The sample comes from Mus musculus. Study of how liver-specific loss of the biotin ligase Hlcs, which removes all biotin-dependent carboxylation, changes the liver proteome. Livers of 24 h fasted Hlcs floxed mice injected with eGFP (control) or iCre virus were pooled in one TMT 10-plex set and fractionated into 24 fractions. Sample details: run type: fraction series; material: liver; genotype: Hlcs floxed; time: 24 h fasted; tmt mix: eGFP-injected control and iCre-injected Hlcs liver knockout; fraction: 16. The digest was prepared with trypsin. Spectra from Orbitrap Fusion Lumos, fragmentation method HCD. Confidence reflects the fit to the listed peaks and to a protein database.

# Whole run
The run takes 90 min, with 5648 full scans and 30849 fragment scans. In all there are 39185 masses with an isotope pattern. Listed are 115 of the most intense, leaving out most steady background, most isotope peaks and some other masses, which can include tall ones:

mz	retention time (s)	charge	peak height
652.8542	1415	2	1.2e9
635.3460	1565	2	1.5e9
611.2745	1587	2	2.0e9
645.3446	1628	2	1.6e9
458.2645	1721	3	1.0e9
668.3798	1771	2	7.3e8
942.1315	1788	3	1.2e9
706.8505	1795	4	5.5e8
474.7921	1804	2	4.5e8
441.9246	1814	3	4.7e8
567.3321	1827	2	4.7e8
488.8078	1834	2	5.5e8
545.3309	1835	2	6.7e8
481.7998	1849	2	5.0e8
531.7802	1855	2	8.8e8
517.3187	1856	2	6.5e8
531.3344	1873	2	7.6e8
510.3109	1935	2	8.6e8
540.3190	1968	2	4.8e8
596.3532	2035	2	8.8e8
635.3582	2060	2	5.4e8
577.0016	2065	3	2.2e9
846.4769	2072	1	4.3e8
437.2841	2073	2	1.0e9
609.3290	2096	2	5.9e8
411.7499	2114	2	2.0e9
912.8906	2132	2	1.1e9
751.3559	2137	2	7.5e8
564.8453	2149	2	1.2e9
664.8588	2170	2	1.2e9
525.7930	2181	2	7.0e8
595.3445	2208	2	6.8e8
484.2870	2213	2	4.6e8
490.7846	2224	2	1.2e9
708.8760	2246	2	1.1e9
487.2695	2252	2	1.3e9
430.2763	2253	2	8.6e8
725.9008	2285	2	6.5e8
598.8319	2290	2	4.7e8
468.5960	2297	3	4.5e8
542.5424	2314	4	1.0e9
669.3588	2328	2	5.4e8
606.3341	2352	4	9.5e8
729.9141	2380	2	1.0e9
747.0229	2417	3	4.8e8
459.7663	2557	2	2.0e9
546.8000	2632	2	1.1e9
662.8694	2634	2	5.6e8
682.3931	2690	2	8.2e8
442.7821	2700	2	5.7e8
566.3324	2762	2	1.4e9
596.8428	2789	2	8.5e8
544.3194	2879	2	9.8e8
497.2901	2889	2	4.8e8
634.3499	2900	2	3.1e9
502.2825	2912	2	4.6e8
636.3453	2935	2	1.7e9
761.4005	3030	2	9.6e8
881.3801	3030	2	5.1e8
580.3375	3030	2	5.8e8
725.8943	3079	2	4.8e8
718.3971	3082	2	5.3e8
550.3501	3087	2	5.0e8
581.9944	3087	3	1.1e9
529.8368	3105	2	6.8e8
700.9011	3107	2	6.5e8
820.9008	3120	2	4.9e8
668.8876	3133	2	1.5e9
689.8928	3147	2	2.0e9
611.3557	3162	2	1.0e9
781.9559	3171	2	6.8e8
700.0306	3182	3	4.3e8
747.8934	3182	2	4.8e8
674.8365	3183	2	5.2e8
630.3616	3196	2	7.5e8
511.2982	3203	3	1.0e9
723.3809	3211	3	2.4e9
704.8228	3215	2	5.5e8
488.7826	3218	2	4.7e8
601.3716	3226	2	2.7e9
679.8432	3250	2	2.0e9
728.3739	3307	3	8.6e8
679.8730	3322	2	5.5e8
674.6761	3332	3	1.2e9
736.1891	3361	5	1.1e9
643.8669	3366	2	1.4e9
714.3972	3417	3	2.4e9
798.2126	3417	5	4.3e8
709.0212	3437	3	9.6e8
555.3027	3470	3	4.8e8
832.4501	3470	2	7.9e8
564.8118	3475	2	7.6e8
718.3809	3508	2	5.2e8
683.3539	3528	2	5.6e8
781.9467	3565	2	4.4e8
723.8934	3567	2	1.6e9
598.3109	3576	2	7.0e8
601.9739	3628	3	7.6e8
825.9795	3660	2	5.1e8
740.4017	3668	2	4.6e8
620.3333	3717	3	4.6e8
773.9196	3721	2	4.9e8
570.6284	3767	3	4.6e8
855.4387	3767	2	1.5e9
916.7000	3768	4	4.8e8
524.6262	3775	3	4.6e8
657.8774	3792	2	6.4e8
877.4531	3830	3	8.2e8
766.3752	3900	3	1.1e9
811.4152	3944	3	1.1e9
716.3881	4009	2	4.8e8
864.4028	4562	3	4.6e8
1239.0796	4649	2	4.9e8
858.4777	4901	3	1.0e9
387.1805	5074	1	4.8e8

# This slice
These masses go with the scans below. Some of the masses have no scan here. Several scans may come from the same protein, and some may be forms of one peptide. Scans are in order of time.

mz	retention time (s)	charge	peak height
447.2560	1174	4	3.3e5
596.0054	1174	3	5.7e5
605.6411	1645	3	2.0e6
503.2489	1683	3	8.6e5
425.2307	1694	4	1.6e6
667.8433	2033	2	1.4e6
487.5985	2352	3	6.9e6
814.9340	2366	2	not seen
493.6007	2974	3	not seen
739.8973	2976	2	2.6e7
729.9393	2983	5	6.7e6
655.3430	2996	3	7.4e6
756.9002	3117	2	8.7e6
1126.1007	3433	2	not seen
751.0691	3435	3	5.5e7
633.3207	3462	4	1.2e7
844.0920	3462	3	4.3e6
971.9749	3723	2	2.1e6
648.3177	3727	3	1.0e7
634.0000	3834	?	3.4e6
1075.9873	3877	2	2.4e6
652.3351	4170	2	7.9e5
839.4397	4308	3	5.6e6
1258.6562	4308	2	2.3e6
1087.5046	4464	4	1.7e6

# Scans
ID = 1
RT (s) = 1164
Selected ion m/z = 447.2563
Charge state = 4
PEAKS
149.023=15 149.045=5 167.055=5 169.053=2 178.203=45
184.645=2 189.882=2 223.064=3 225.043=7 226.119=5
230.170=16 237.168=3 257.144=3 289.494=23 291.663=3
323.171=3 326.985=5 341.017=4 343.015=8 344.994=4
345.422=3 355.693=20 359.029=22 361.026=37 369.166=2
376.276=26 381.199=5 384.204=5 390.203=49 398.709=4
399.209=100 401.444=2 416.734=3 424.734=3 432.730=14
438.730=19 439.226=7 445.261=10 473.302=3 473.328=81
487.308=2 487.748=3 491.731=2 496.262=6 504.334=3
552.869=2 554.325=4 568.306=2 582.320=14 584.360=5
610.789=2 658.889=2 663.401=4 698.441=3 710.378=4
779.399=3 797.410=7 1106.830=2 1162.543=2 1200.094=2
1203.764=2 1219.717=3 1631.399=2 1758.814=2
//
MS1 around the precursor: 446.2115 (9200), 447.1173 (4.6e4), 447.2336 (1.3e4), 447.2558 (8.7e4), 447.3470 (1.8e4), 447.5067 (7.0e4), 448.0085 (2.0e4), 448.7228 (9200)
Fragment assignments: y1+ +K(tmt) = 376.276, y2+ +P = 473.328, y2++ = 237.168, y4+ +PQ = 698.441, b2+ +(tmt)-SQ = 445.261, b3+ +H = 582.320, b3++ = 291.663, b4+ +Q = 710.378, b4++ = 355.693, b5+ +S = 797.410, b5++ = 399.209, b7++ +PP = 496.262, y3-NH3+ = 584.360, b5-H2O+ = 779.399, b5-H2O++ = 390.203, b6-H2O++ = 438.730, b6-NH3++ = 439.226, b7-NH3++ = 487.748, a3+ = 554.325, internal PQ = 226.119, internal PPQ = 323.171, whole tag = 230.170
Assignment: (tmt)-SQHQSPPPPQPK(tmt)
Confidence: firm
From: Polyadenylate-binding protein-interacting protein 1 (Paip1, F6Y616)

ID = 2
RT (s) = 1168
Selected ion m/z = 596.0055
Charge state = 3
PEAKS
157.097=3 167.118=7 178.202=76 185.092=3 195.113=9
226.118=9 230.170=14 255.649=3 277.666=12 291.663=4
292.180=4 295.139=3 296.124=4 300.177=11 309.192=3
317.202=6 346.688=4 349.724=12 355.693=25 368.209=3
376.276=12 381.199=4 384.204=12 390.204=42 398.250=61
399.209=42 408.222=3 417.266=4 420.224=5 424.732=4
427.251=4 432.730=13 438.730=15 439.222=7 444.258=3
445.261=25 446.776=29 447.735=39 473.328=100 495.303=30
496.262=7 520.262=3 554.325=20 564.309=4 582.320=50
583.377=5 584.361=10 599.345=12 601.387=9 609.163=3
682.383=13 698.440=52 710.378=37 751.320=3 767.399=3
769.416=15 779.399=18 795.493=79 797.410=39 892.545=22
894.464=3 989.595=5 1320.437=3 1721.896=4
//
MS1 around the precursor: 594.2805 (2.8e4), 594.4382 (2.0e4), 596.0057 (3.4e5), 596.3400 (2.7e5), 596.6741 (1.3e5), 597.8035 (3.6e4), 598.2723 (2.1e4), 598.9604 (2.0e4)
Same neutral mass as scan 1, in a different charge state and at about the same time. Shared peaks include scan 1's b4+, b4++, b5+, b5++, b7++, y1+, y2+ and y4+.
Fragment assignments: y1+ +K(tmt) = 376.276, y2+ +P = 473.328, y3+ +Q = 601.387, y4+ +P = 698.440, y4++ = 349.724, y5+ +P = 795.493, y5++ = 398.250, y6+ +P = 892.545, y6++ = 446.776, y7+ +P = 989.595, y7++ = 495.303, b1+ +(tmt)-S = 317.202, b2+ +Q = 445.261, b3+ +H = 582.320, b3++ = 291.663, b4+ +Q = 710.378, b4++ = 355.693, b5+ +S = 797.410, b5++ = 399.209, b6+ +P = 894.464, b6++ = 447.735, b7++ +P = 496.262, y3-H2O+ = 583.377, y3-NH3+ = 584.361, b2-H2O+ = 427.251, b3-H2O+ = 564.309, b4-H2O++ = 346.688, b5-H2O+ = 779.399, b5-H2O++ = 390.204, b6-H2O++ = 438.730, b6-NH3++ = 439.222, a2+ = 417.266, a3+ = 554.325, a4+ = 682.383, a5+ = 769.416, internal SP-CO = 157.097, internal PP-CO = 167.118, internal SP = 185.092, internal PP = 195.113, internal PQ = 226.118, internal PPPQ = 420.224, whole tag = 230.170
Assignment: (tmt)-SQHQSPPPPQPK(tmt)
Confidence: firm
From: Polyadenylate-binding protein-interacting protein 1 (Paip1, F6Y616)

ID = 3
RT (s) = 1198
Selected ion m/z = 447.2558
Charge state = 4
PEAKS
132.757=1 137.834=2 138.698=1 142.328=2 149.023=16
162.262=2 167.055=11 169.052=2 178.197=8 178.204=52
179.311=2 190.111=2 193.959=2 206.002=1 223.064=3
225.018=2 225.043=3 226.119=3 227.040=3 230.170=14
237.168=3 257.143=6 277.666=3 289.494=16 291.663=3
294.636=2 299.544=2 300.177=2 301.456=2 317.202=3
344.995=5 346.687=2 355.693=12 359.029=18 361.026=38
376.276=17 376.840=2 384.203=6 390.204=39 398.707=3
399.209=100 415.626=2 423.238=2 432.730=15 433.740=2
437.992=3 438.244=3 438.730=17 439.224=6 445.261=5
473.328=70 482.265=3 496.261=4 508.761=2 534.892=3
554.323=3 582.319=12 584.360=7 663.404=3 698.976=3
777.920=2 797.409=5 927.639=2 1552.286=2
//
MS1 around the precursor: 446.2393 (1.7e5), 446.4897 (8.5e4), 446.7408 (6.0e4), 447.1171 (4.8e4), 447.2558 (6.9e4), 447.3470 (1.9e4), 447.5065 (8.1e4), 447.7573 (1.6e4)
Same neutral mass as scan 2, at another charge. Shared peaks include that scan's b3+, b3++, b4++, b5+, b5++, b7++, y1+ and y2+.
Fragment assignments: y1+ +K(tmt) = 376.276, y2+ +P = 473.328, y2++ = 237.168, b1+ +(tmt)-S = 317.202, b2+ +Q = 445.261, b3+ +H = 582.319, b3++ = 291.663, b4++ +Q = 355.693, b5+ +S = 797.409, b5++ = 399.209, b7++ +PP = 496.261, y3-NH3+ = 584.360, b4-H2O++ = 346.687, b5-H2O++ = 390.204, b6-H2O++ = 438.730, b6-NH3++ = 439.224, a3+ = 554.323, internal PQ = 226.119, whole tag = 230.170
Assignment: (tmt)-SQHQSPPPPQPK(tmt)
Confidence: firm
From: Polyadenylate-binding protein-interacting protein 1 (Paip1, F6Y616)

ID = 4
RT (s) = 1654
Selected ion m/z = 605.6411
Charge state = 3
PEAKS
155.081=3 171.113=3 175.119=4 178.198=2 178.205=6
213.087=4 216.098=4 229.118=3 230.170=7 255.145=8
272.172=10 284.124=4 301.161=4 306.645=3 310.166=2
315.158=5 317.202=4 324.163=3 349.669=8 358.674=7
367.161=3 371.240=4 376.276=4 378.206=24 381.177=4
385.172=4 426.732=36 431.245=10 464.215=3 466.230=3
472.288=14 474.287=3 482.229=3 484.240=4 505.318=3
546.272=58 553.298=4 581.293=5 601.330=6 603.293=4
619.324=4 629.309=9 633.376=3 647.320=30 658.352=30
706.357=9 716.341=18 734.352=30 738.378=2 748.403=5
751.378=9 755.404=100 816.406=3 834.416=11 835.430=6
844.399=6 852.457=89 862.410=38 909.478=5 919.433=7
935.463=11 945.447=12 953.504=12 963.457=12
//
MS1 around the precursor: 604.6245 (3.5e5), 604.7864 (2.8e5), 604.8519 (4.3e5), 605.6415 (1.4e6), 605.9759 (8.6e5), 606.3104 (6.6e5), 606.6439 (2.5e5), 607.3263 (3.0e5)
Fragment assignments: y1+ +R = 175.119, y2+ +P = 272.172, y3+ +V = 371.240, y4+ +T = 472.288, y5+ +E = 601.330, y6+ +G = 658.352, y7+ +P = 755.404, y7++ = 378.206, y8+ +P = 852.457, y8++ = 426.732, y9+ +T = 953.504, b1+ +(tmt)-S = 317.202, b2+ +N = 431.245, b3+ +D = 546.272, b4+ +T = 647.320, b5+ +S = 734.352, b6+ +Q = 862.410, b7+ +T = 963.457, y2-NH3+ = 255.145, y7-NH3+ = 738.378, y8-NH3+ = 835.430, b4-H2O+ = 629.309, b5-H2O+ = 716.341, b6-H2O+ = 844.399, b7-H2O+ = 945.447, a4+ = 619.324, a5+ = 706.357, a6+ = 834.416, a7+ = 935.463, internal PG = 155.081, internal SQ = 216.098, internal PGE = 284.124, internal PPGE = 381.177, internal PGET = 385.172, internal PGETV = 484.240, internal PPGETV = 581.293, whole tag = 230.170
Assignment: (tmt)-SNDTSQTPPGETVPR
Confidence: firm
From: Calpastatin (Cast, P51125)

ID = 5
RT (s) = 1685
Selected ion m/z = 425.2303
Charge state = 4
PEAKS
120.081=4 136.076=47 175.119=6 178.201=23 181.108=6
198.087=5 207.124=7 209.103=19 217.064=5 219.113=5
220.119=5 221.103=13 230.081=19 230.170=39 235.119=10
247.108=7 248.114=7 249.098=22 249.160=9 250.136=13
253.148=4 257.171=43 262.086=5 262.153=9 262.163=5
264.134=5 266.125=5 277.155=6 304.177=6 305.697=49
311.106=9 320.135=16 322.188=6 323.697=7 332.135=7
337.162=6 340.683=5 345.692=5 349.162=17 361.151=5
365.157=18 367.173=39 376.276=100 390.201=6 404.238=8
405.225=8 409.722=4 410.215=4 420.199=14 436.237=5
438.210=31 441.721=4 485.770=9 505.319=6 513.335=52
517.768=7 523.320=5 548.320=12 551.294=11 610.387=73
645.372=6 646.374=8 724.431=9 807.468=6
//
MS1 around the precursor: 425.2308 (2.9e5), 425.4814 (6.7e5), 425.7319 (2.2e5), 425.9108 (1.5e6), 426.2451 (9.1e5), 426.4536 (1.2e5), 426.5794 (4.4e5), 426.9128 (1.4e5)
Fragment assignments: y1+ +K(tmt) = 376.276, y2+ +H = 513.335, y2++ = 257.171, y3+ +P = 610.387, y3++ = 305.697, y4+ +N = 724.431, y5++ +M(ox) = 436.237, y6++ +Y = 517.768, b3+ +TQH = 367.173, b4+ +A = 438.210, b5+ +I = 551.294, y5-CH4SO+ = 807.468, y5-CH4SO++ = 404.238, y6-CH4SO++ = 485.770, b3-H2O+ = 349.162, b4-H2O+ = 420.199, b6-H2O+ = 646.374, a4+ = 410.215, internal HA-CO = 181.108, internal PH-CO = 207.124, internal HA = 209.103, internal PH = 235.119, internal LY-CO = 249.160, internal M(ox)N = 262.086, internal QH = 266.125, internal LY = 277.155, internal YM(ox) = 311.106, internal HAI = 322.188, internal QHA = 337.162, immonium Y = 136.076, whole tag = 230.170
Assignment: TQHAILYM(ox)NPHK(tmt)
Confidence: firm
From: ATP-dependent RNA helicase DHX29 (Dhx29, Q6PGC1)

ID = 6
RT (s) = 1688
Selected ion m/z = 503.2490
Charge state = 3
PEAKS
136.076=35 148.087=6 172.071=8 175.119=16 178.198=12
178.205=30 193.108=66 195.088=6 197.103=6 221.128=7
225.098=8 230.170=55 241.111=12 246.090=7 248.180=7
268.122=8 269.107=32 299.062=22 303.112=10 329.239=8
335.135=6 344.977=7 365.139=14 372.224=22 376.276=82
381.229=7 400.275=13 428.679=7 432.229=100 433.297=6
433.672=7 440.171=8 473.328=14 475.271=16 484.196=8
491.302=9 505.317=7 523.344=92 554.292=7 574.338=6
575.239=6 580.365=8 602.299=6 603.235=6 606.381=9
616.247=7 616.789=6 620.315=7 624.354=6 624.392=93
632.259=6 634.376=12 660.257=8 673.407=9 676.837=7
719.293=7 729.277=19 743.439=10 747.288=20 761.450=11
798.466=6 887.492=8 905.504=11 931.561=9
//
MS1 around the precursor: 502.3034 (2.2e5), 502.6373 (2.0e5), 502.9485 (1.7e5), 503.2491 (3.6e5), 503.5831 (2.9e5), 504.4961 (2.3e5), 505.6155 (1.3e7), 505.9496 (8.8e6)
Fragment assignments: -
Assignment: unknown

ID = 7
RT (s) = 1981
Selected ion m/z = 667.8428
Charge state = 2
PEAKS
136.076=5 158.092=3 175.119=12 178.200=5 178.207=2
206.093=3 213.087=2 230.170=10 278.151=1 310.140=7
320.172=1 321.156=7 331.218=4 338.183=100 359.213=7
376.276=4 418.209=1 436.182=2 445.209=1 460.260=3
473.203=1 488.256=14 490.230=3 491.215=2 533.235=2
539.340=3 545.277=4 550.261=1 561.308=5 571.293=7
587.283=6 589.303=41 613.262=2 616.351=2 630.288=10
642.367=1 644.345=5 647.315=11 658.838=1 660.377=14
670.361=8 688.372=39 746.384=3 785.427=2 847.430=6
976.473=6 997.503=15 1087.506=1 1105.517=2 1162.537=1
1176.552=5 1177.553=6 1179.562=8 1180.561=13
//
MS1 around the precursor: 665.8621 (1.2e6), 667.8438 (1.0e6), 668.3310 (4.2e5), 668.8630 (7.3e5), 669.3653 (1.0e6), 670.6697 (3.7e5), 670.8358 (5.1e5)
Fragment assignments: y1+ +R = 175.119, y2+ +Y = 338.183, y4+ +PD = 550.261, y5+ +P = 647.315, y6+ +V = 746.384, y7+ +T = 847.430, y8+ +E = 976.473, b1+ +(tmt)-E = 359.213, b2+ +E = 488.256, b3+ +T = 589.303, b4+ +V = 688.372, b5+ +P = 785.427, b7+ +PD = 997.503, y1-NH3+ = 158.092, y2-H2O+ = 320.172, y2-NH3+ = 321.156, y3-NH3+ = 436.182, y4-NH3+ = 533.235, y5-NH3+ = 630.288, b3-H2O+ = 571.293, b4-H2O+ = 670.361, a1+ = 331.218, a2+ = 460.260, a3+ = 561.308, a4+ = 660.377, precursor-H2O++ = 658.838, internal PD = 213.087, internal PPD = 310.140, internal PPDY = 473.203, immonium Y = 136.076, whole tag = 230.170
Assignment: (tmt)-EETVPPDYR
Confidence: firm
From: Calpastatin (Cast, P51125)

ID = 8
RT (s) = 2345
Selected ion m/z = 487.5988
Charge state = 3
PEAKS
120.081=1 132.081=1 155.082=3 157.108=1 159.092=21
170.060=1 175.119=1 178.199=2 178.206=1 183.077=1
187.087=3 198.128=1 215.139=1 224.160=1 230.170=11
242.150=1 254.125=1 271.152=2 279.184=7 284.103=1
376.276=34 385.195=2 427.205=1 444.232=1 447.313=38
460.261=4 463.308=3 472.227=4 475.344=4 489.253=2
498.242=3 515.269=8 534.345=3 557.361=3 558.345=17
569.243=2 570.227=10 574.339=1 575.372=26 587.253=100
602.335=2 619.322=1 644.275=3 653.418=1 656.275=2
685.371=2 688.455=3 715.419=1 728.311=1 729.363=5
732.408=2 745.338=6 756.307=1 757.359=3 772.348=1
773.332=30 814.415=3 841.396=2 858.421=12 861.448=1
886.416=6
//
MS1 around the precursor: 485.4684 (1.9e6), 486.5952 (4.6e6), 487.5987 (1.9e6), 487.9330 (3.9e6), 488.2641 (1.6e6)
Fragment assignments: y1+ +K(tmt) = 376.276, y2+ +A = 447.313, y2++ = 224.160, y3+ +Q = 575.372, y4+ +L = 688.455, b2+ +RN = 271.152, b3+ +N = 385.195, b4+ +S = 472.227, b5+ +D = 587.253, b6+ +W = 773.332, b7+ +L = 886.416, y3-H2O+ = 557.361, y3-NH3+ = 558.345, b2-NH3+ = 254.125, b5-H2O+ = 569.243, b5-NH3+ = 570.227, b6-NH3+ = 756.307, a4+ = 444.232, a6+ = 745.338, a7+ = 858.421, internal LQ = 242.150, immonium W = 159.092, whole tag = 230.170
Assignment: RNNSDWLQAK(tmt)
Confidence: firm
From: NAD-capped RNA hydrolase NUDT12 (Nudt12, Q9DCN1)

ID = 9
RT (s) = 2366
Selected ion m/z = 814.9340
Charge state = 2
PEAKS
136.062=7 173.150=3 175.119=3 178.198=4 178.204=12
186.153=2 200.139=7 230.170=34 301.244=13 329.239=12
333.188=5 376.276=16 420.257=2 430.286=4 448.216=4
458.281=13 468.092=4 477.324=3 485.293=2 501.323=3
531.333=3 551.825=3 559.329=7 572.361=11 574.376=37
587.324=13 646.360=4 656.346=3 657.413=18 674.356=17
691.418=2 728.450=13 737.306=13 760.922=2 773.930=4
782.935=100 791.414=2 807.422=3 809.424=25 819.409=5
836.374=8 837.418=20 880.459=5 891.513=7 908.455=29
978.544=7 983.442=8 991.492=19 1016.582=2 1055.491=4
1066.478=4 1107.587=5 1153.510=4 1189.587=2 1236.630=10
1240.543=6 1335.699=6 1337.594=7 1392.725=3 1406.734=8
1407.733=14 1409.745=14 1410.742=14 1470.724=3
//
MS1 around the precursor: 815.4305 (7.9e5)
Fragment assignments: y1+ +K(tmt) = 376.276, y2+ +T = 477.324, y3+ +P = 574.376, b1+ +(tmt)-V = 329.239, b2+ +E = 458.281, b3+ +E = 587.324, b4+ +S = 674.356, b5+ +Y = 837.418, b6+ +A = 908.455, b7+ +M(ox) = 1055.491, y4-CH4SO+ = 657.413, y5-CH4SO+ = 728.450, y6-CH4SO+ = 891.513, y7-CH4SO+ = 978.544, y8-CH4SO+ = 1107.587, y9-CH4SO+ = 1236.630, b4-H2O+ = 656.346, b5-H2O+ = 819.409, b7-CH4SO+ = 991.492, b9-CH4SO+ = 1189.587, a1+ = 301.244, a2+ = 430.286, a3+ = 559.329, a4+ = 646.360, a5+ = 809.424, a6+ = 880.459, precursor-CH4SO++ = 782.935, whole tag = 230.170
Assignment: (tmt)-VEESYAM(ox)PTK(tmt)
Confidence: firm
From: Large ribosomal subunit protein mL48 (Mrpl48, Q8JZS9)

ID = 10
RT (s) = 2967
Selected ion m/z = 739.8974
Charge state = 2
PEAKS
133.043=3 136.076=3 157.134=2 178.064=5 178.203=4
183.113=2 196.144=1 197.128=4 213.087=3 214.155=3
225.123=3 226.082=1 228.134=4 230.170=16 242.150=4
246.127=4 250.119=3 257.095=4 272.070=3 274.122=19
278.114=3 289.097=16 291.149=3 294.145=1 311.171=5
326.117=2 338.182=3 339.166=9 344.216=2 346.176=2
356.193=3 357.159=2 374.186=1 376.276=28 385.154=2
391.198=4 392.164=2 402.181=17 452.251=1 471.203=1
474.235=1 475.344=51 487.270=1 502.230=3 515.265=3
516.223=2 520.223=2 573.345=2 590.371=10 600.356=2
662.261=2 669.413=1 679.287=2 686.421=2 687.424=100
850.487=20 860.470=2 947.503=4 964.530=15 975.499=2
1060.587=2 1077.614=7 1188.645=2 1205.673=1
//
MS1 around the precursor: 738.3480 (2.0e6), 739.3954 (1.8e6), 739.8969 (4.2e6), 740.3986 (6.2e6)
Fragment assignments: y1+ +K(tmt) = 376.276, y2+ +V = 475.344, y3+ +D = 590.371, y4+ +P = 687.424, y5+ +Y = 850.487, y6+ +N = 964.530, y7+ +L = 1077.614, y8+ +Q = 1205.673, b2+ +LC(cam) = 274.122, b3+ +Q = 402.181, b4+ +L = 515.265, y3-NH3+ = 573.345, y4-H2O+ = 669.413, y6-NH3+ = 947.503, y7-NH3+ = 1060.587, y8-NH3+ = 1188.645, b3-NH3+ = 385.154, a2+ = 246.127, a3+ = 374.186, a4+ = 487.270, internal PD = 213.087, internal QL-CO = 214.155, internal LN = 228.134, internal QL = 242.150, internal NY-CO = 250.119, internal NY = 278.114, internal C(cam)Q = 289.097, internal QLN = 356.193, internal LNY = 391.198, internal C(cam)QLN = 516.223, immonium C(cam) = 133.043, immonium Y = 136.076, whole tag = 230.170
Assignment: LC(cam)QLNYPDVK(tmt)
Confidence: firm
From: NAD-capped RNA hydrolase NUDT12 (Nudt12, Q9DCN1)

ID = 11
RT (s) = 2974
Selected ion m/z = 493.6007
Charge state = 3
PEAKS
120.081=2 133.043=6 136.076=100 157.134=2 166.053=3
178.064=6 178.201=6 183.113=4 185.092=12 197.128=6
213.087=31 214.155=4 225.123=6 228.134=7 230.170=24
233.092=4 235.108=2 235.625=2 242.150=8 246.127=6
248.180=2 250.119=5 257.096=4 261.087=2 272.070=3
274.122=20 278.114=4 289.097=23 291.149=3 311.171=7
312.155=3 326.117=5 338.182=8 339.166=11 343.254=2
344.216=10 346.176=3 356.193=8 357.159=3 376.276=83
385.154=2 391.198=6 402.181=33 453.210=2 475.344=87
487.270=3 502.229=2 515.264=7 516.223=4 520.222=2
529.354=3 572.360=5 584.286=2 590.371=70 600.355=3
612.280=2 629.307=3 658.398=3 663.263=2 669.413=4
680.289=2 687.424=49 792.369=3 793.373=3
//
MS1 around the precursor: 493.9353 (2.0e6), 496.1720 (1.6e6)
Same neutral mass as scan 10, in a different charge state and at about the same time. The peaks in common include that scan's b2+, b3+, b4+, y1+, y2+, y3+ and y4+.
Fragment assignments: y1+ +K(tmt) = 376.276, y2+ +V = 475.344, y3+ +D = 590.371, y4+ +P = 687.424, y4++ = 344.216, b2+ +LC(cam) = 274.122, b3+ +Q = 402.181, b4+ +L = 515.264, b5+ +N = 629.307, b6+ +Y = 792.369, y3-H2O+ = 572.360, y4-H2O+ = 669.413, b3-NH3+ = 385.154, b5-NH3+ = 612.280, a2+ = 246.127, a4+ = 487.270, internal PD-CO = 185.092, internal PD = 213.087, internal QL-CO = 214.155, internal LN = 228.134, internal QL = 242.150, internal NY-CO = 250.119, internal NY = 278.114, internal C(cam)Q = 289.097, internal PDV = 312.155, internal QLN = 356.193, internal LNY = 391.198, internal C(cam)QLN = 516.223, immonium C(cam) = 133.043, immonium Y = 136.076, whole tag = 230.170
Assignment: LC(cam)QLNYPDVK(tmt)
Confidence: firm
From: NAD-capped RNA hydrolase NUDT12 (Nudt12, Q9DCN1)

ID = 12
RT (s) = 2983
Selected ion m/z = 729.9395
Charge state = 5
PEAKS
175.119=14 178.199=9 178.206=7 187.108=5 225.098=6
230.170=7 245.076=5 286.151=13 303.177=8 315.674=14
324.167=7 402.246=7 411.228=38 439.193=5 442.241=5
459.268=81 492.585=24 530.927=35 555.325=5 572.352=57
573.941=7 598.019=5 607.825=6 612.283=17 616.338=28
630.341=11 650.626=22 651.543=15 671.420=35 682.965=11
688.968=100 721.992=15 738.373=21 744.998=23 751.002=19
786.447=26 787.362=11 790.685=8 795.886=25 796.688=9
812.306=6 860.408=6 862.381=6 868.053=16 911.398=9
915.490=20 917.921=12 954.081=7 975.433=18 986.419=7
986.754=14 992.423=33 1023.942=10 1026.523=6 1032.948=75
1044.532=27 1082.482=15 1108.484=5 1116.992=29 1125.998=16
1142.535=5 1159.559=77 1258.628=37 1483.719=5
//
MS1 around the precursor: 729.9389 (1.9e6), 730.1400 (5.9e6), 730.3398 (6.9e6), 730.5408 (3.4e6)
Fragment assignments: y1+ +R = 175.119, y2+ +Q = 303.177, y3+ +V = 402.246, y4+ +G = 459.268, y5+ +L = 572.352, y6+ +V = 671.420, y7+ +D = 786.447, y8+ +E = 915.490, y9+ +E = 1044.532, y10+ +D = 1159.559, y11+ +V = 1258.628, b3+ +(tmt)-RED = 630.341, b3++ = 315.674, b6++ +K(tmt)ED = 616.338, b6+++ = 411.228, b8++ +ED = 738.373, b8+++ = 492.585, b9++ +D = 795.886, b9+++ = 530.927, b10++ +E = 860.408, b10+++ = 573.941, b11++ +D = 917.921, b11+++ = 612.283, b12++ +D = 975.433, b12+++ = 650.626, b13++ +D = 1032.948, b13+++ = 688.968, b14++ +V = 1082.482, b14+++ = 721.992, b15++ +S = 1125.998, b15+++ = 751.002, b16+++ +H = 796.688, b18+++ +VD = 868.053, b20+++ +EE = 954.081, b21+++ +D = 992.423, y2-NH3+ = 286.151, y4-NH3+ = 442.241, y5-NH3+ = 555.325, y9-H2O+ = 1026.523, y10-NH3+ = 1142.535, b6-NH3++ = 607.825, b13-H2O++ = 1023.942, b15-H2O++ = 1116.992, internal VS = 187.108, internal SH = 225.098, internal ED = 245.076, internal VSH = 324.167, internal DVSH = 439.193, whole tag = 230.170
Assignment: (tmt)-REDK(tmt)EDEDDEDDDVSHVDEEDVLGVQR
Confidence: firm
From: Peroxisomal membrane protein PEX14 (Pex14, Q9R0A0)

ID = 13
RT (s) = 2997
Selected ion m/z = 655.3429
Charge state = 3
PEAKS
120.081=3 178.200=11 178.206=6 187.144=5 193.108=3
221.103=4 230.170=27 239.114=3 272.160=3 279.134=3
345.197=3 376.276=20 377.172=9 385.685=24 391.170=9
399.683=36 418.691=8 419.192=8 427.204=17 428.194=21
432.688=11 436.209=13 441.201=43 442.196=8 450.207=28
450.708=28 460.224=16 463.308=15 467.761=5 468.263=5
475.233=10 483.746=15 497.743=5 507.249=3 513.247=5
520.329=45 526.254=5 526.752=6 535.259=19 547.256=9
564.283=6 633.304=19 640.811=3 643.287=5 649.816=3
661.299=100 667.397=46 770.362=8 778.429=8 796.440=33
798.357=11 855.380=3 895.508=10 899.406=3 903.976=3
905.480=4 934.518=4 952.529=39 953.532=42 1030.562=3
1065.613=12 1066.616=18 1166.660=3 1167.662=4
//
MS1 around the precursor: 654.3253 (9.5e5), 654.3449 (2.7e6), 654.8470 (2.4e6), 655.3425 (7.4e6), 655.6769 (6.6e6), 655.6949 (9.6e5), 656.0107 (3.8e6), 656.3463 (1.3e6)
Fragment assignments: y1+ +K(tmt) = 376.276, y2+ +S = 463.308, y3+ +G = 520.329, y4+ +F = 667.397, y5+ +E = 796.440, y6+ +V = 895.508, y7+ +G = 952.529, y8+ +I = 1065.613, y9+ +T = 1166.660, b1+ +(tmt)-D = 345.197, b2+ +D = 460.224, b3+ +S = 547.256, b4+ +N = 661.299, b5+ +H = 798.357, b5++ = 399.683, b6+ +T = 899.406, b6++ = 450.207, b8++ +IG = 535.259, y5-H2O+ = 778.429, y7-H2O+ = 934.518, y7-H2O++ = 467.761, b4-H2O+ = 643.287, b5-NH3++ = 391.170, b6-H2O++ = 441.201, b7-H2O++ = 497.743, b8-H2O++ = 526.254, b8-NH3++ = 526.752, a4+ = 633.304, a5+ = 770.362, internal HT-H2O = 221.103, internal HT = 239.114, internal TIG = 272.160, immonium F = 120.081, whole tag = 230.170, b6++ isotope = 450.708, y7-H2O++ isotope = 468.263, y7+ isotope = 953.532, y9+ isotope = 1167.662
Assignment: (tmt)-DDSNHTIGVEFGSK(tmt)
Confidence: firm
From: RAB4A, member RAS oncogene family (Rab4a, A0A1D5RMH1)

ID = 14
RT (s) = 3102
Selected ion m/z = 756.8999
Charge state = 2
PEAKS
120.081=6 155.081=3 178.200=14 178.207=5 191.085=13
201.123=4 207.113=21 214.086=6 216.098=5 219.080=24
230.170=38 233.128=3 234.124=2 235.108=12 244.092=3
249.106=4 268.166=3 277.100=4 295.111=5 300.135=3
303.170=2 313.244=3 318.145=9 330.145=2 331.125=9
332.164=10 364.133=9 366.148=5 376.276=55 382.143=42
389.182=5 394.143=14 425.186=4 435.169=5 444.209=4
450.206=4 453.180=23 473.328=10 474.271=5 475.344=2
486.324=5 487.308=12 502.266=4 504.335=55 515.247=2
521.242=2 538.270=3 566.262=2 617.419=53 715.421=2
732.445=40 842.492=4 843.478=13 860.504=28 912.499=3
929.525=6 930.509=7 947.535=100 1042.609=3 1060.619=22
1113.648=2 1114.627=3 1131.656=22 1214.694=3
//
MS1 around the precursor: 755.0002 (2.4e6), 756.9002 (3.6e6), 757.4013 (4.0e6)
Fragment assignments: y1+ +K(tmt) = 376.276, y2+ +Q = 504.335, y3+ +I = 617.419, y4+ +D = 732.445, y5+ +Q = 860.504, y6+ +S = 947.535, y6++ = 474.271, y7+ +L = 1060.619, y8+ +A = 1131.656, b2+ +SF = 235.108, b3+ +M(ox) = 382.143, b4+ +A = 453.180, b5+ +L = 566.262, y2-H2O+ = 486.324, y2-NH3+ = 487.308, y4-NH3+ = 715.421, y5-H2O+ = 842.492, y5-NH3+ = 843.478, y6-H2O+ = 929.525, y6-NH3+ = 930.509, y7-H2O+ = 1042.609, y8-H2O+ = 1113.648, y8-NH3+ = 1114.627, y9-CH4SO+ = 1214.694, b3-CH4SO+ = 318.145, b3-H2O+ = 364.133, b4-CH4SO+ = 389.182, b4-H2O+ = 435.169, b5-CH4SO+ = 502.266, a2+ = 207.113, a4+ = 425.186, a5+ = 538.270, internal M(ox)A-CO = 191.085, internal LS = 201.123, internal SQ = 216.098, internal M(ox)A = 219.080, internal QD = 244.092, internal FM(ox) = 295.111, internal SQD = 331.125, internal M(ox)AL = 332.164, internal FM(ox)A = 366.148, internal LSQD = 444.209, immonium F = 120.081, whole tag = 230.170
Assignment: SFM(ox)ALSQDIQK(tmt)
Confidence: firm
From: Caprin-1 (Caprin1, Q60865)

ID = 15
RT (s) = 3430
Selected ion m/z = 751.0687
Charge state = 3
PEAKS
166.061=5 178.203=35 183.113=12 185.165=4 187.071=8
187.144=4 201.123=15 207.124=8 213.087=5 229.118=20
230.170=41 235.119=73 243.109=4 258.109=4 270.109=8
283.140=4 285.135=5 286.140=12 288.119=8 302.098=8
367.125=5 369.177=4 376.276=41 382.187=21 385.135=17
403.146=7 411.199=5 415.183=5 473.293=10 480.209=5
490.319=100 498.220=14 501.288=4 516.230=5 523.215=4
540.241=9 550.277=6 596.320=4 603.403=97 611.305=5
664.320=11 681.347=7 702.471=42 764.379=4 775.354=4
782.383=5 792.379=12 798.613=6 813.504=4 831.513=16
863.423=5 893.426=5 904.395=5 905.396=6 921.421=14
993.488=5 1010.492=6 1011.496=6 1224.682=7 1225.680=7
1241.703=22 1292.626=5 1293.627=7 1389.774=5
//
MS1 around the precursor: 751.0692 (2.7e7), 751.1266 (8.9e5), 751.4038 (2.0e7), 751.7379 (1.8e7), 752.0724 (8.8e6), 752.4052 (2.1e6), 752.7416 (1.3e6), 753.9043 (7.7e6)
Fragment assignments: y1+ +K(tmt) = 376.276, y2+ +N = 490.319, y3+ +L = 603.403, y4+ +V = 702.471, y5+ +E = 831.513, y9+ = 1241.703, b2+ +LD = 229.118, b3+ +G = 286.140, b4+ +E = 415.183, b5+ +T = 516.230, b8+ +IPH = 863.423, b9+ +F = 1010.492, b12+ +PAN = 1292.626, y2-NH3+ = 473.293, y5-H2O+ = 813.504, y9-NH3+ = 1224.682, b5-H2O+ = 498.220, b6-H2O+ = 611.305, a2+ = 201.123, internal GE = 187.071, internal PH-CO = 207.124, internal PH = 235.119, internal NQ = 243.109, internal QE = 258.109, internal GET-H2O = 270.109, internal PAN = 283.140, internal HF = 285.135, internal GET = 288.119, internal DGE = 302.098, internal PHF = 382.187, internal DGET = 403.146, internal PANQ = 411.199, internal PANQE = 540.241, internal PHFPA = 550.277, internal PHFPAN = 664.320, whole tag = 230.170, b9+ isotope = 1011.496, y9-NH3+ isotope = 1225.680, b12+ isotope = 1293.627
Assignment: LDGETIPHFPANQEVLNK(tmt)
Confidence: firm
From: Adenylosuccinate synthetase isozyme 2 (Adss2, P46664)

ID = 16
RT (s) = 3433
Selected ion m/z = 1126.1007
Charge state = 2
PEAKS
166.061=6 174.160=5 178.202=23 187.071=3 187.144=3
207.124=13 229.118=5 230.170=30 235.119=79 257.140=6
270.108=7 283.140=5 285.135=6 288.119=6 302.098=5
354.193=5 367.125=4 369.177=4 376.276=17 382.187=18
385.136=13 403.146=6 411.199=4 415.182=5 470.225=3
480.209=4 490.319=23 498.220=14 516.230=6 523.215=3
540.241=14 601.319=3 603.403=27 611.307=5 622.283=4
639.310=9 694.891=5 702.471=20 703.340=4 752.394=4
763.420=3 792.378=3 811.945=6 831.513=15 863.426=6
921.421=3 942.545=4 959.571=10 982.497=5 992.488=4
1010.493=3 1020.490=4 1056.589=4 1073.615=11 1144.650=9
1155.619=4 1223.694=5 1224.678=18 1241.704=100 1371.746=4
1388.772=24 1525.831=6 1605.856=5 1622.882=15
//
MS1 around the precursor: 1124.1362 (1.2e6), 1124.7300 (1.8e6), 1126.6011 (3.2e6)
Same neutral mass as scan 15, in a different charge state and at about the same time. Shared peaks include that scan's b8+, b9+, y1+, y2+, y3+, y4+, y5+ and y9+.
Fragment assignments: y1+ +K(tmt) = 376.276, y2+ +N = 490.319, y3+ +L = 603.403, y4+ +V = 702.471, y5+ +E = 831.513, y6+ +Q = 959.571, y7+ +N = 1073.615, y8+ +A = 1144.650, y9+ +P = 1241.704, y10+ +F = 1388.772, y10++ = 694.891, y11+ +H = 1525.831, y11++ = 763.420, y12+ +P = 1622.882, y12++ = 811.945, b2+ +LD = 229.118, b4+ +GE = 415.182, b5+ +T = 516.230, b8+ +IPH = 863.426, b9+ +F = 1010.493, y6-NH3+ = 942.545, y7-NH3+ = 1056.589, y9-H2O+ = 1223.694, y9-NH3+ = 1224.678, y10-NH3+ = 1371.746, y12-NH3+ = 1605.856, b5-H2O+ = 498.220, b6-H2O+ = 611.307, b9-H2O+ = 992.488, a9+ = 982.497, internal GE = 187.071, internal PH-CO = 207.124, internal PH = 235.119, internal HF-CO = 257.140, internal GET-H2O = 270.108, internal PAN = 283.140, internal HF = 285.135, internal GET = 288.119, internal DGE = 302.098, internal PHF = 382.187, internal DGET = 403.146, internal PANQ = 411.199, internal PANQE = 540.241, internal PANQEV = 639.310, whole tag = 230.170
Assignment: LDGETIPHFPANQEVLNK(tmt)
Confidence: firm
From: Adenylosuccinate synthetase isozyme 2 (Adss2, P46664)

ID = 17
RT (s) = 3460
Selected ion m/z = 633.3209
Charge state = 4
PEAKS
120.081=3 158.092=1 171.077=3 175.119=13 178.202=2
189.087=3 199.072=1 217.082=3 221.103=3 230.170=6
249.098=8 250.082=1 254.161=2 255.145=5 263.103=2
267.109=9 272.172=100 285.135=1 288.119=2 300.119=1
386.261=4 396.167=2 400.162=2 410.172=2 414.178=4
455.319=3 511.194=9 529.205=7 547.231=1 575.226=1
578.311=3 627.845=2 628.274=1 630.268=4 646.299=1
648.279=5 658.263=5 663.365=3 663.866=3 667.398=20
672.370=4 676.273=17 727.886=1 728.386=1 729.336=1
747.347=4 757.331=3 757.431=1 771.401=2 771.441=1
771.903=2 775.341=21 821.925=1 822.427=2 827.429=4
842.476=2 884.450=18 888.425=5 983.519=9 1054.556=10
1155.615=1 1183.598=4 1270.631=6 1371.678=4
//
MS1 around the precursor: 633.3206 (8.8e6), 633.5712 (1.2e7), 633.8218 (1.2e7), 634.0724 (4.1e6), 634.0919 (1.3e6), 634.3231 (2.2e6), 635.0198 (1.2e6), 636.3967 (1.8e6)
Fragment assignments: y1+ +R = 175.119, y2+ +P = 272.172, y8+ = 1155.615, y8++ = 578.311, y9++ +V = 627.845, y10++ +A = 663.365, y11++ +E = 727.886, y12++ +S = 771.401, y13++ +T = 821.925, b2+ +EH = 267.109, b3+ +F = 414.178, b4+ +D = 529.205, b5+ +F = 676.273, b6+ +V = 775.341, b7+ +L = 888.425, y1-NH3+ = 158.092, y2-H2O+ = 254.161, y2-NH3+ = 255.145, b2-H2O+ = 249.098, b3-H2O+ = 396.167, b4-H2O+ = 511.194, b5-H2O+ = 658.263, b6-H2O+ = 757.331, a5+ = 648.279, a6+ = 747.347, internal TS-H2O = 171.077, internal TS = 189.087, internal SE-H2O = 199.072, internal SE = 217.082, internal FD = 263.103, internal HF = 285.135, internal SEA = 288.119, internal HFD = 400.162, internal FDF = 410.172, internal PK(tmt) = 455.319, internal HFDF = 547.231, internal PK(tmt)PD = 667.398, internal GC(cam)PK(tmt) = 672.370, immonium F = 120.081, whole tag = 230.170, y10++ isotope = 663.866, y11++ isotope = 728.386, y12++ isotope = 771.903, y13++ isotope = 822.427
Assignment: EHFDFVLTSEAVGC(cam)PK(tmt)PDPR
Confidence: firm
From: Haloacid dehalogenase-like hydrolase domain-containing protein 3 (Hdhd3, Q9CYW4)

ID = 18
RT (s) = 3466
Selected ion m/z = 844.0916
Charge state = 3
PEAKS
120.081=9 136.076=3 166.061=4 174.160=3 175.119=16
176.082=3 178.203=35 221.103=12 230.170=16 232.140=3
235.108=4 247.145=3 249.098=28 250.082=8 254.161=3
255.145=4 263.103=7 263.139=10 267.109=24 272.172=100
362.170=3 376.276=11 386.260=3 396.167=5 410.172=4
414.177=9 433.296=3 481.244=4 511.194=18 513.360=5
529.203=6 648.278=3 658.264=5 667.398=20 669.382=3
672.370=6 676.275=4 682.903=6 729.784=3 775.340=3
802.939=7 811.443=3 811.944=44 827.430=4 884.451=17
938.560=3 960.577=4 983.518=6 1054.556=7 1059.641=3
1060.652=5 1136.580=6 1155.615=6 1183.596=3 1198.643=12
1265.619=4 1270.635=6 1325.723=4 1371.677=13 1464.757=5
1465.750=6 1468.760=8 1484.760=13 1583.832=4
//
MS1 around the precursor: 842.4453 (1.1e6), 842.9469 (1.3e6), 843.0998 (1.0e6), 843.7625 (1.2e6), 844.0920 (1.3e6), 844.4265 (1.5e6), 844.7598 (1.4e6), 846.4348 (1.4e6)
The same neutral mass as scan 17, in a different charge state and at about the same time. Shared peaks include scan 17's b2+, b3+, b4+, b5+, b6+, y1+, y2+ and y8+.
Fragment assignments: y1+ +R = 175.119, y2+ +P = 272.172, y6+ = 938.560, y8+ +GC(cam) = 1155.615, y10+ +AV = 1325.723, b2+ +EH = 267.109, b3+ +F = 414.177, b4+ +D = 529.203, b5+ +F = 676.275, b6+ +V = 775.340, y2-H2O+ = 254.161, y2-NH3+ = 255.145, b2-H2O+ = 249.098, b3-H2O+ = 396.167, b4-H2O+ = 511.194, b5-H2O+ = 658.264, a5+ = 648.278, internal DFV = 362.170, internal FDF = 410.172, internal PK(tmt)PD = 667.398, internal GC(cam)PK(tmt) = 672.370, immonium F = 120.081, whole tag = 230.170
Assignment: EHFDFVLTSEAVGC(cam)PK(tmt)PDPR
Confidence: firm
From: Haloacid dehalogenase-like hydrolase domain-containing protein 3 (Hdhd3, Q9CYW4)

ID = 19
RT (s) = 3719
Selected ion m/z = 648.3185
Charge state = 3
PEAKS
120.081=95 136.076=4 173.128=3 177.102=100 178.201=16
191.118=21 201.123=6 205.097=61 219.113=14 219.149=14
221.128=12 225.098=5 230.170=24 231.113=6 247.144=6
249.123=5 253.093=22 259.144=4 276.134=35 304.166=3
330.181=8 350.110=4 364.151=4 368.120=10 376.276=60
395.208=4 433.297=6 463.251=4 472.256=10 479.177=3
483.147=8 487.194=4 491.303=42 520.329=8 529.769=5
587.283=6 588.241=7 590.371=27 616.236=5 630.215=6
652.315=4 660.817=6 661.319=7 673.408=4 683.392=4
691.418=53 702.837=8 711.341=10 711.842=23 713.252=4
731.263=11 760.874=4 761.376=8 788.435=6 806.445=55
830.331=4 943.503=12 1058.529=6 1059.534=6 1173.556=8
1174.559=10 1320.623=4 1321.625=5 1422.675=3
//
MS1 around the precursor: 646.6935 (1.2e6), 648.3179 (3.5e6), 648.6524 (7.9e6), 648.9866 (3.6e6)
Fragment assignments: y1+ +K(tmt) = 376.276, y2+ +D = 491.303, y3+ +V = 590.371, y4+ +T = 691.418, y5+ +D = 806.445, y6+ +H = 943.503, y6++ = 472.256, y7+ +D = 1058.529, y7++ = 529.769, y8+ +D = 1173.556, y8++ = 587.283, y9+ +F = 1320.623, y9++ = 660.817, y10++ +T = 711.341, y11++ +V = 760.874, b2+ +GF = 205.097, b3+ +A = 276.134, y4-H2O+ = 673.408, y5-H2O+ = 788.435, y6-H2O++ = 463.251, a2+ = 177.102, internal VT-CO = 173.128, internal FA-CO = 191.118, internal VT = 201.123, internal FA = 219.113, internal FV-CO = 219.149, internal TF-CO = 221.128, internal DH-CO = 225.098, internal TF-H2O = 231.113, internal FV = 247.144, internal TF = 249.123, internal DH = 253.093, internal TFD = 364.151, internal DDH = 368.120, internal TFDD = 479.177, internal DDHD = 483.147, immonium F = 120.081, whole tag = 230.170, y9++ isotope = 661.319, y7+ isotope = 1059.534, y8+ isotope = 1174.559, y9+ isotope = 1321.625
Assignment: GFAFVTFDDHDTVDK(tmt)
Confidence: firm
From: Heterogeneous nuclear ribonucleoprotein A3 (Hnrnpa3, Q8BG05)

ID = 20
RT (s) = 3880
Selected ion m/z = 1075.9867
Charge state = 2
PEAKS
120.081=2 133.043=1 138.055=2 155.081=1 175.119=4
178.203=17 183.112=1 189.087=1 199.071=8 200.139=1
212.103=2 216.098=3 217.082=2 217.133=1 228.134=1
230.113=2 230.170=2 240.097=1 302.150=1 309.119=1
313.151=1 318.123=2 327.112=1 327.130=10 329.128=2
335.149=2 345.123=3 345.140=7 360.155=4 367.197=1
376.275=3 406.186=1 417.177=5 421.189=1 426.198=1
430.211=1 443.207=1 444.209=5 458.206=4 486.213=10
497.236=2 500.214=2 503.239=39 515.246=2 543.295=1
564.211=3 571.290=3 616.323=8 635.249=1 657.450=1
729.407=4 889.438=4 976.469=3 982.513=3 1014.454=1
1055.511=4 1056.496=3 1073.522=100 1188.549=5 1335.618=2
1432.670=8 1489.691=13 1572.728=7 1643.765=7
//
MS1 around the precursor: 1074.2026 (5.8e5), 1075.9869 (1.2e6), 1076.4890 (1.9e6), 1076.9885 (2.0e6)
Fragment assignments: y1+ +R = 175.119, y2+ +C(cam) = 335.149, y3+ +A = 406.186, y4+ +P = 503.239, y5+ +L = 616.323, y6+ +L = 729.407, y7+ +C(cam) = 889.438, y8+ +S = 976.469, y9+ +P = 1073.522, y10+ +D = 1188.549, y11+ +F = 1335.618, y12+ +P = 1432.670, y13+ +G = 1489.691, b2+ +DT = 217.082, b3+ +Q = 345.140, b4+ +V = 444.209, b5+ +A = 515.246, y2-NH3+ = 318.123, y4-NH3+ = 486.213, y9-H2O+ = 1055.511, y9-NH3+ = 1056.496, y14-CH4SO+ = 1572.728, y15-CH4SO+ = 1643.765, b2-H2O+ = 199.071, b3-H2O+ = 327.130, b4-H2O+ = 426.198, b5-H2O+ = 497.236, b10-CH4SO+ = 1014.454, a2+ = 189.087, internal GP = 155.081, internal QV-CO = 200.139, internal TQ-H2O = 212.103, internal QV = 228.134, internal TQ = 230.113, internal GPF = 302.150, internal PSC(cam)-H2O = 327.112, internal PAC(cam) = 329.128, internal PSC(cam) = 345.123, internal PFD = 360.155, internal GPFD = 417.177, internal PSC(cam)L = 458.206, internal PSC(cam)LL = 571.290, immonium F = 120.081, immonium C(cam) = 133.043
Assignment: DTQVAM(ox)GPFDPSC(cam)LLPAC(cam)R
Confidence: firm
From: Carbonic anhydrase 5A, mitochondrial (Ca5a, P23589)

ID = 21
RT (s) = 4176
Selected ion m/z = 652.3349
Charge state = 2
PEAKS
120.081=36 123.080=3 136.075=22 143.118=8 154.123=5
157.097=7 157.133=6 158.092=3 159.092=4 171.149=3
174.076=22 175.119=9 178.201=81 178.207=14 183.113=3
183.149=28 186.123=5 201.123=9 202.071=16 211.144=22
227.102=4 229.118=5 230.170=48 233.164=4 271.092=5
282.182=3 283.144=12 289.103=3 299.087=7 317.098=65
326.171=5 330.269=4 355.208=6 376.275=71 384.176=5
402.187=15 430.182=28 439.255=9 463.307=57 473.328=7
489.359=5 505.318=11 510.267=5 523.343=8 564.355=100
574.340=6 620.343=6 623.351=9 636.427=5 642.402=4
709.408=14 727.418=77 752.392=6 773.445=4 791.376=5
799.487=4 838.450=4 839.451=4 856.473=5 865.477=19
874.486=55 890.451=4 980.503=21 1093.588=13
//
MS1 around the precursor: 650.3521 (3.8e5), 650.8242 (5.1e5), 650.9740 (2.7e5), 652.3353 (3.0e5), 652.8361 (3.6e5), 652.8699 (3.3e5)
Fragment assignments: -
Assignment: unidentified

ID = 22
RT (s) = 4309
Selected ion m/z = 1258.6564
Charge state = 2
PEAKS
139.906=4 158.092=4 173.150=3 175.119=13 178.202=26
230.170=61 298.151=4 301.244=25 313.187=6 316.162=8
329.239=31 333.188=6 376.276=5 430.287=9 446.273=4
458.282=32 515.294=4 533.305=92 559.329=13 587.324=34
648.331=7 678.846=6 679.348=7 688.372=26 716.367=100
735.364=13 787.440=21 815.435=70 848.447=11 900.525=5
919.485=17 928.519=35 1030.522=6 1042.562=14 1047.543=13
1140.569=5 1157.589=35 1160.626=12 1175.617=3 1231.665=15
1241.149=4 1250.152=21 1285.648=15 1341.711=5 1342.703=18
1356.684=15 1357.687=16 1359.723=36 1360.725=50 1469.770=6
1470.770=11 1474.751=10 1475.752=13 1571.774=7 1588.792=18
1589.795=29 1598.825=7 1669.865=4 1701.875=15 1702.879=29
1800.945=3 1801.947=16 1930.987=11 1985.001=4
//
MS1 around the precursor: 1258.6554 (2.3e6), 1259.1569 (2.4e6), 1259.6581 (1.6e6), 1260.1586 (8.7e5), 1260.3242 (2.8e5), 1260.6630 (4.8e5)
Fragment assignments: y1+ +R = 175.119, y3+ +GT = 333.188, y4+ +L = 446.273, y5+ +S = 533.305, y6+ +D = 648.331, y7+ +S = 735.364, y8+ +L = 848.447, y9+ +A = 919.485, y10+ +Q = 1047.543, y11+ +L = 1160.626, y12+ +A = 1231.665, y13+ +Q = 1359.723, y14+ +D = 1474.751, y15+ +N = 1588.792, y16+ +I = 1701.875, y17+ +V = 1800.945, b1+ +(tmt)-V = 329.239, b2+ +E = 458.282, b3+ +E = 587.324, b4+ +E = 716.367, b5+ +V = 815.435, b6+ +I = 928.519, b7+ +N = 1042.562, b8+ +D = 1157.589, b9+ +Q = 1285.648, b10+ +A = 1356.684, b11+ +L = 1469.770, y1-NH3+ = 158.092, y3-NH3+ = 316.162, y5-H2O+ = 515.294, y10-NH3+ = 1030.522, y13-H2O+ = 1341.711, y13-NH3+ = 1342.703, y15-NH3+ = 1571.774, b8-NH3+ = 1140.569, a1+ = 301.244, a2+ = 430.287, a3+ = 559.329, a4+ = 688.372, a5+ = 787.440, a6+ = 900.525, precursor-NH3++ = 1250.152, internal QAL = 313.187, whole tag = 230.170, b10+ isotope = 1357.687, y13+ isotope = 1360.725, b11+ isotope = 1470.770, y14+ isotope = 1475.752, y15+ isotope = 1589.795, y16+ isotope = 1702.879
Assignment: (tmt)-VEEEVINDQALQALSDSLGTR
Confidence: firm
From: Calpastatin (Cast, P51125)

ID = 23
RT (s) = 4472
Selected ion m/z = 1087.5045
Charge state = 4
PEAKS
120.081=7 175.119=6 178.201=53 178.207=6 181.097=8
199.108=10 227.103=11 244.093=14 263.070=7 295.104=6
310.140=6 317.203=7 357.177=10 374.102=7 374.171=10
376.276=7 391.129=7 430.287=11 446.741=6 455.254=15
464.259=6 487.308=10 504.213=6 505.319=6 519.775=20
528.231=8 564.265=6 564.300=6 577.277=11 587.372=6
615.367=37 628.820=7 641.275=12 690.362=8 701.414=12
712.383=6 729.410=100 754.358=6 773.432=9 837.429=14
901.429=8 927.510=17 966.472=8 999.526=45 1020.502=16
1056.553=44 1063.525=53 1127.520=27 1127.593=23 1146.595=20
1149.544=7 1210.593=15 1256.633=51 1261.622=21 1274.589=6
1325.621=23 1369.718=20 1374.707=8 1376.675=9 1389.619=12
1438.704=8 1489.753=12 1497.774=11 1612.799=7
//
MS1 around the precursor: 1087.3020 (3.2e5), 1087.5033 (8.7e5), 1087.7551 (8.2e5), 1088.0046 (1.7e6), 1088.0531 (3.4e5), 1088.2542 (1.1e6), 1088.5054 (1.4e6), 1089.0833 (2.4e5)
Fragment assignments: y1+ +R = 175.119, y5+ = 641.275, y6+ +L = 754.358, y7+ +F = 901.429, y9+ +PE = 1127.520, y9++ = 564.265, y10+ +F = 1274.589, y11+ +D = 1389.619, b1+ +(tmt)-S = 317.203, b2+ +L = 430.287, b3+ +G = 487.308, b4+ +Q = 615.367, b5+ +N = 729.410, b7+ +PT = 927.510, b8+ +E = 1056.553, b9+ +A = 1127.593, b10+ +E = 1256.633, b11+ +L = 1369.718, b12+ +Q = 1497.774, b13+ +D = 1612.799, b5-NH3+ = 712.383, a4+ = 587.372, a5+ = 701.414, internal PT-H2O = 181.097, internal PT = 199.108, internal PE = 227.103, internal QD = 244.093, internal DM(ox) = 263.070, internal LQD = 357.177, internal FPE = 374.171, internal QDM(ox) = 391.129, internal LQDM(ox) = 504.213, internal PTEAE = 528.231, immonium F = 120.081
Assignment: (tmt)-SLGQNPTEAELQDM(ox)INEVDADGNGTIDFPEFLTMM(diox)AR
Confidence: tentative
Could also be: (tmt)-SLGQNPTEAELQDM(ox)INEVDADGNGTIDFPEFLTM(diox)MAR (speculative)
Positional isomers that this scan does not fully resolve.
From: Calmodulin-1 (Calm1, P0DP26)

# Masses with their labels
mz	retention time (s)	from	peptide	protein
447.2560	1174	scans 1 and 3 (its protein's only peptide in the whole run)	(tmt)-SQHQSPPPPQPK(tmt)	Paip1 (rests on one peptide)
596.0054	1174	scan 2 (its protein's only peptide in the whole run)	(tmt)-SQHQSPPPPQPK(tmt)	Paip1 (rests on one peptide)
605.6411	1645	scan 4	(tmt)-SNDTSQTPPGETVPR	Cast
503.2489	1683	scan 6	unlabelled	-
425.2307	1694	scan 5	TQHAILYM(ox)NPHK(tmt)	Dhx29
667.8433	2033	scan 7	(tmt)-EETVPPDYR	Cast
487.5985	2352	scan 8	RNNSDWLQAK(tmt)	Nudt12
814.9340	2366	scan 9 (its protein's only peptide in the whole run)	(tmt)-VEESYAM(ox)PTK(tmt)	Mrpl48 (rests on one peptide)
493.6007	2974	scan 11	LC(cam)QLNYPDVK(tmt)	Nudt12
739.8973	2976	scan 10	LC(cam)QLNYPDVK(tmt)	Nudt12
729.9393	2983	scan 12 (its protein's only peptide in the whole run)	(tmt)-REDK(tmt)EDEDDEDDDVSHVDEEDVLGVQR	Pex14 (rests on one peptide)
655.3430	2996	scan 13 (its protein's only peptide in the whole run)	(tmt)-DDSNHTIGVEFGSK(tmt)	Rab4a (rests on one peptide)
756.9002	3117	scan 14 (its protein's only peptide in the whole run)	SFM(ox)ALSQDIQK(tmt)	Caprin1 (rests on one peptide)
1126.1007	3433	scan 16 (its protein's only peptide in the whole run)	LDGETIPHFPANQEVLNK(tmt)	Adss2 (rests on one peptide)
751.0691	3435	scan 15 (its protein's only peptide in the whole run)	LDGETIPHFPANQEVLNK(tmt)	Adss2 (rests on one peptide)
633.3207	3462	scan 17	EHFDFVLTSEAVGC(cam)PK(tmt)PDPR	Hdhd3
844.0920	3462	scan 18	EHFDFVLTSEAVGC(cam)PK(tmt)PDPR	Hdhd3
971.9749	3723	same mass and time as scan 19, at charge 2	GFAFVTFDDHDTVDK(tmt)	Hnrnpa3
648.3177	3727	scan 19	GFAFVTFDDHDTVDK(tmt)	Hnrnpa3
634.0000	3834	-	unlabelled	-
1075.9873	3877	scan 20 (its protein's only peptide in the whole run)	DTQVAM(ox)GPFDPSC(cam)LLPAC(cam)R	Ca5a (rests on one peptide)
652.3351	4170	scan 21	unlabelled	-
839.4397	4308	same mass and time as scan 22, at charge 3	(tmt)-VEEEVINDQALQALSDSLGTR	Cast
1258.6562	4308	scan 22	(tmt)-VEEEVINDQALQALSDSLGTR	Cast
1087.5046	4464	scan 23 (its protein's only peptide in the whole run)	(tmt)-SLGQNPTEAELQDM(ox)INEVDADGNGTIDFPEFLTMM(diox)AR (site uncertain)	Calm1 (rests on one peptide)

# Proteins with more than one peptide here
- Scans 4, 7 and 22: 3 peptides of Calpastatin (Cast, P51125). These scans cover residues 361-381, 473-487 and 552-560 of its 788 residues.
- Scans 8, 10 and 11: 2 peptides of NAD-capped RNA hydrolase NUDT12 (Nudt12, Q9DCN1). These scans cover residues 133-142 and 176-185 of its 462 residues.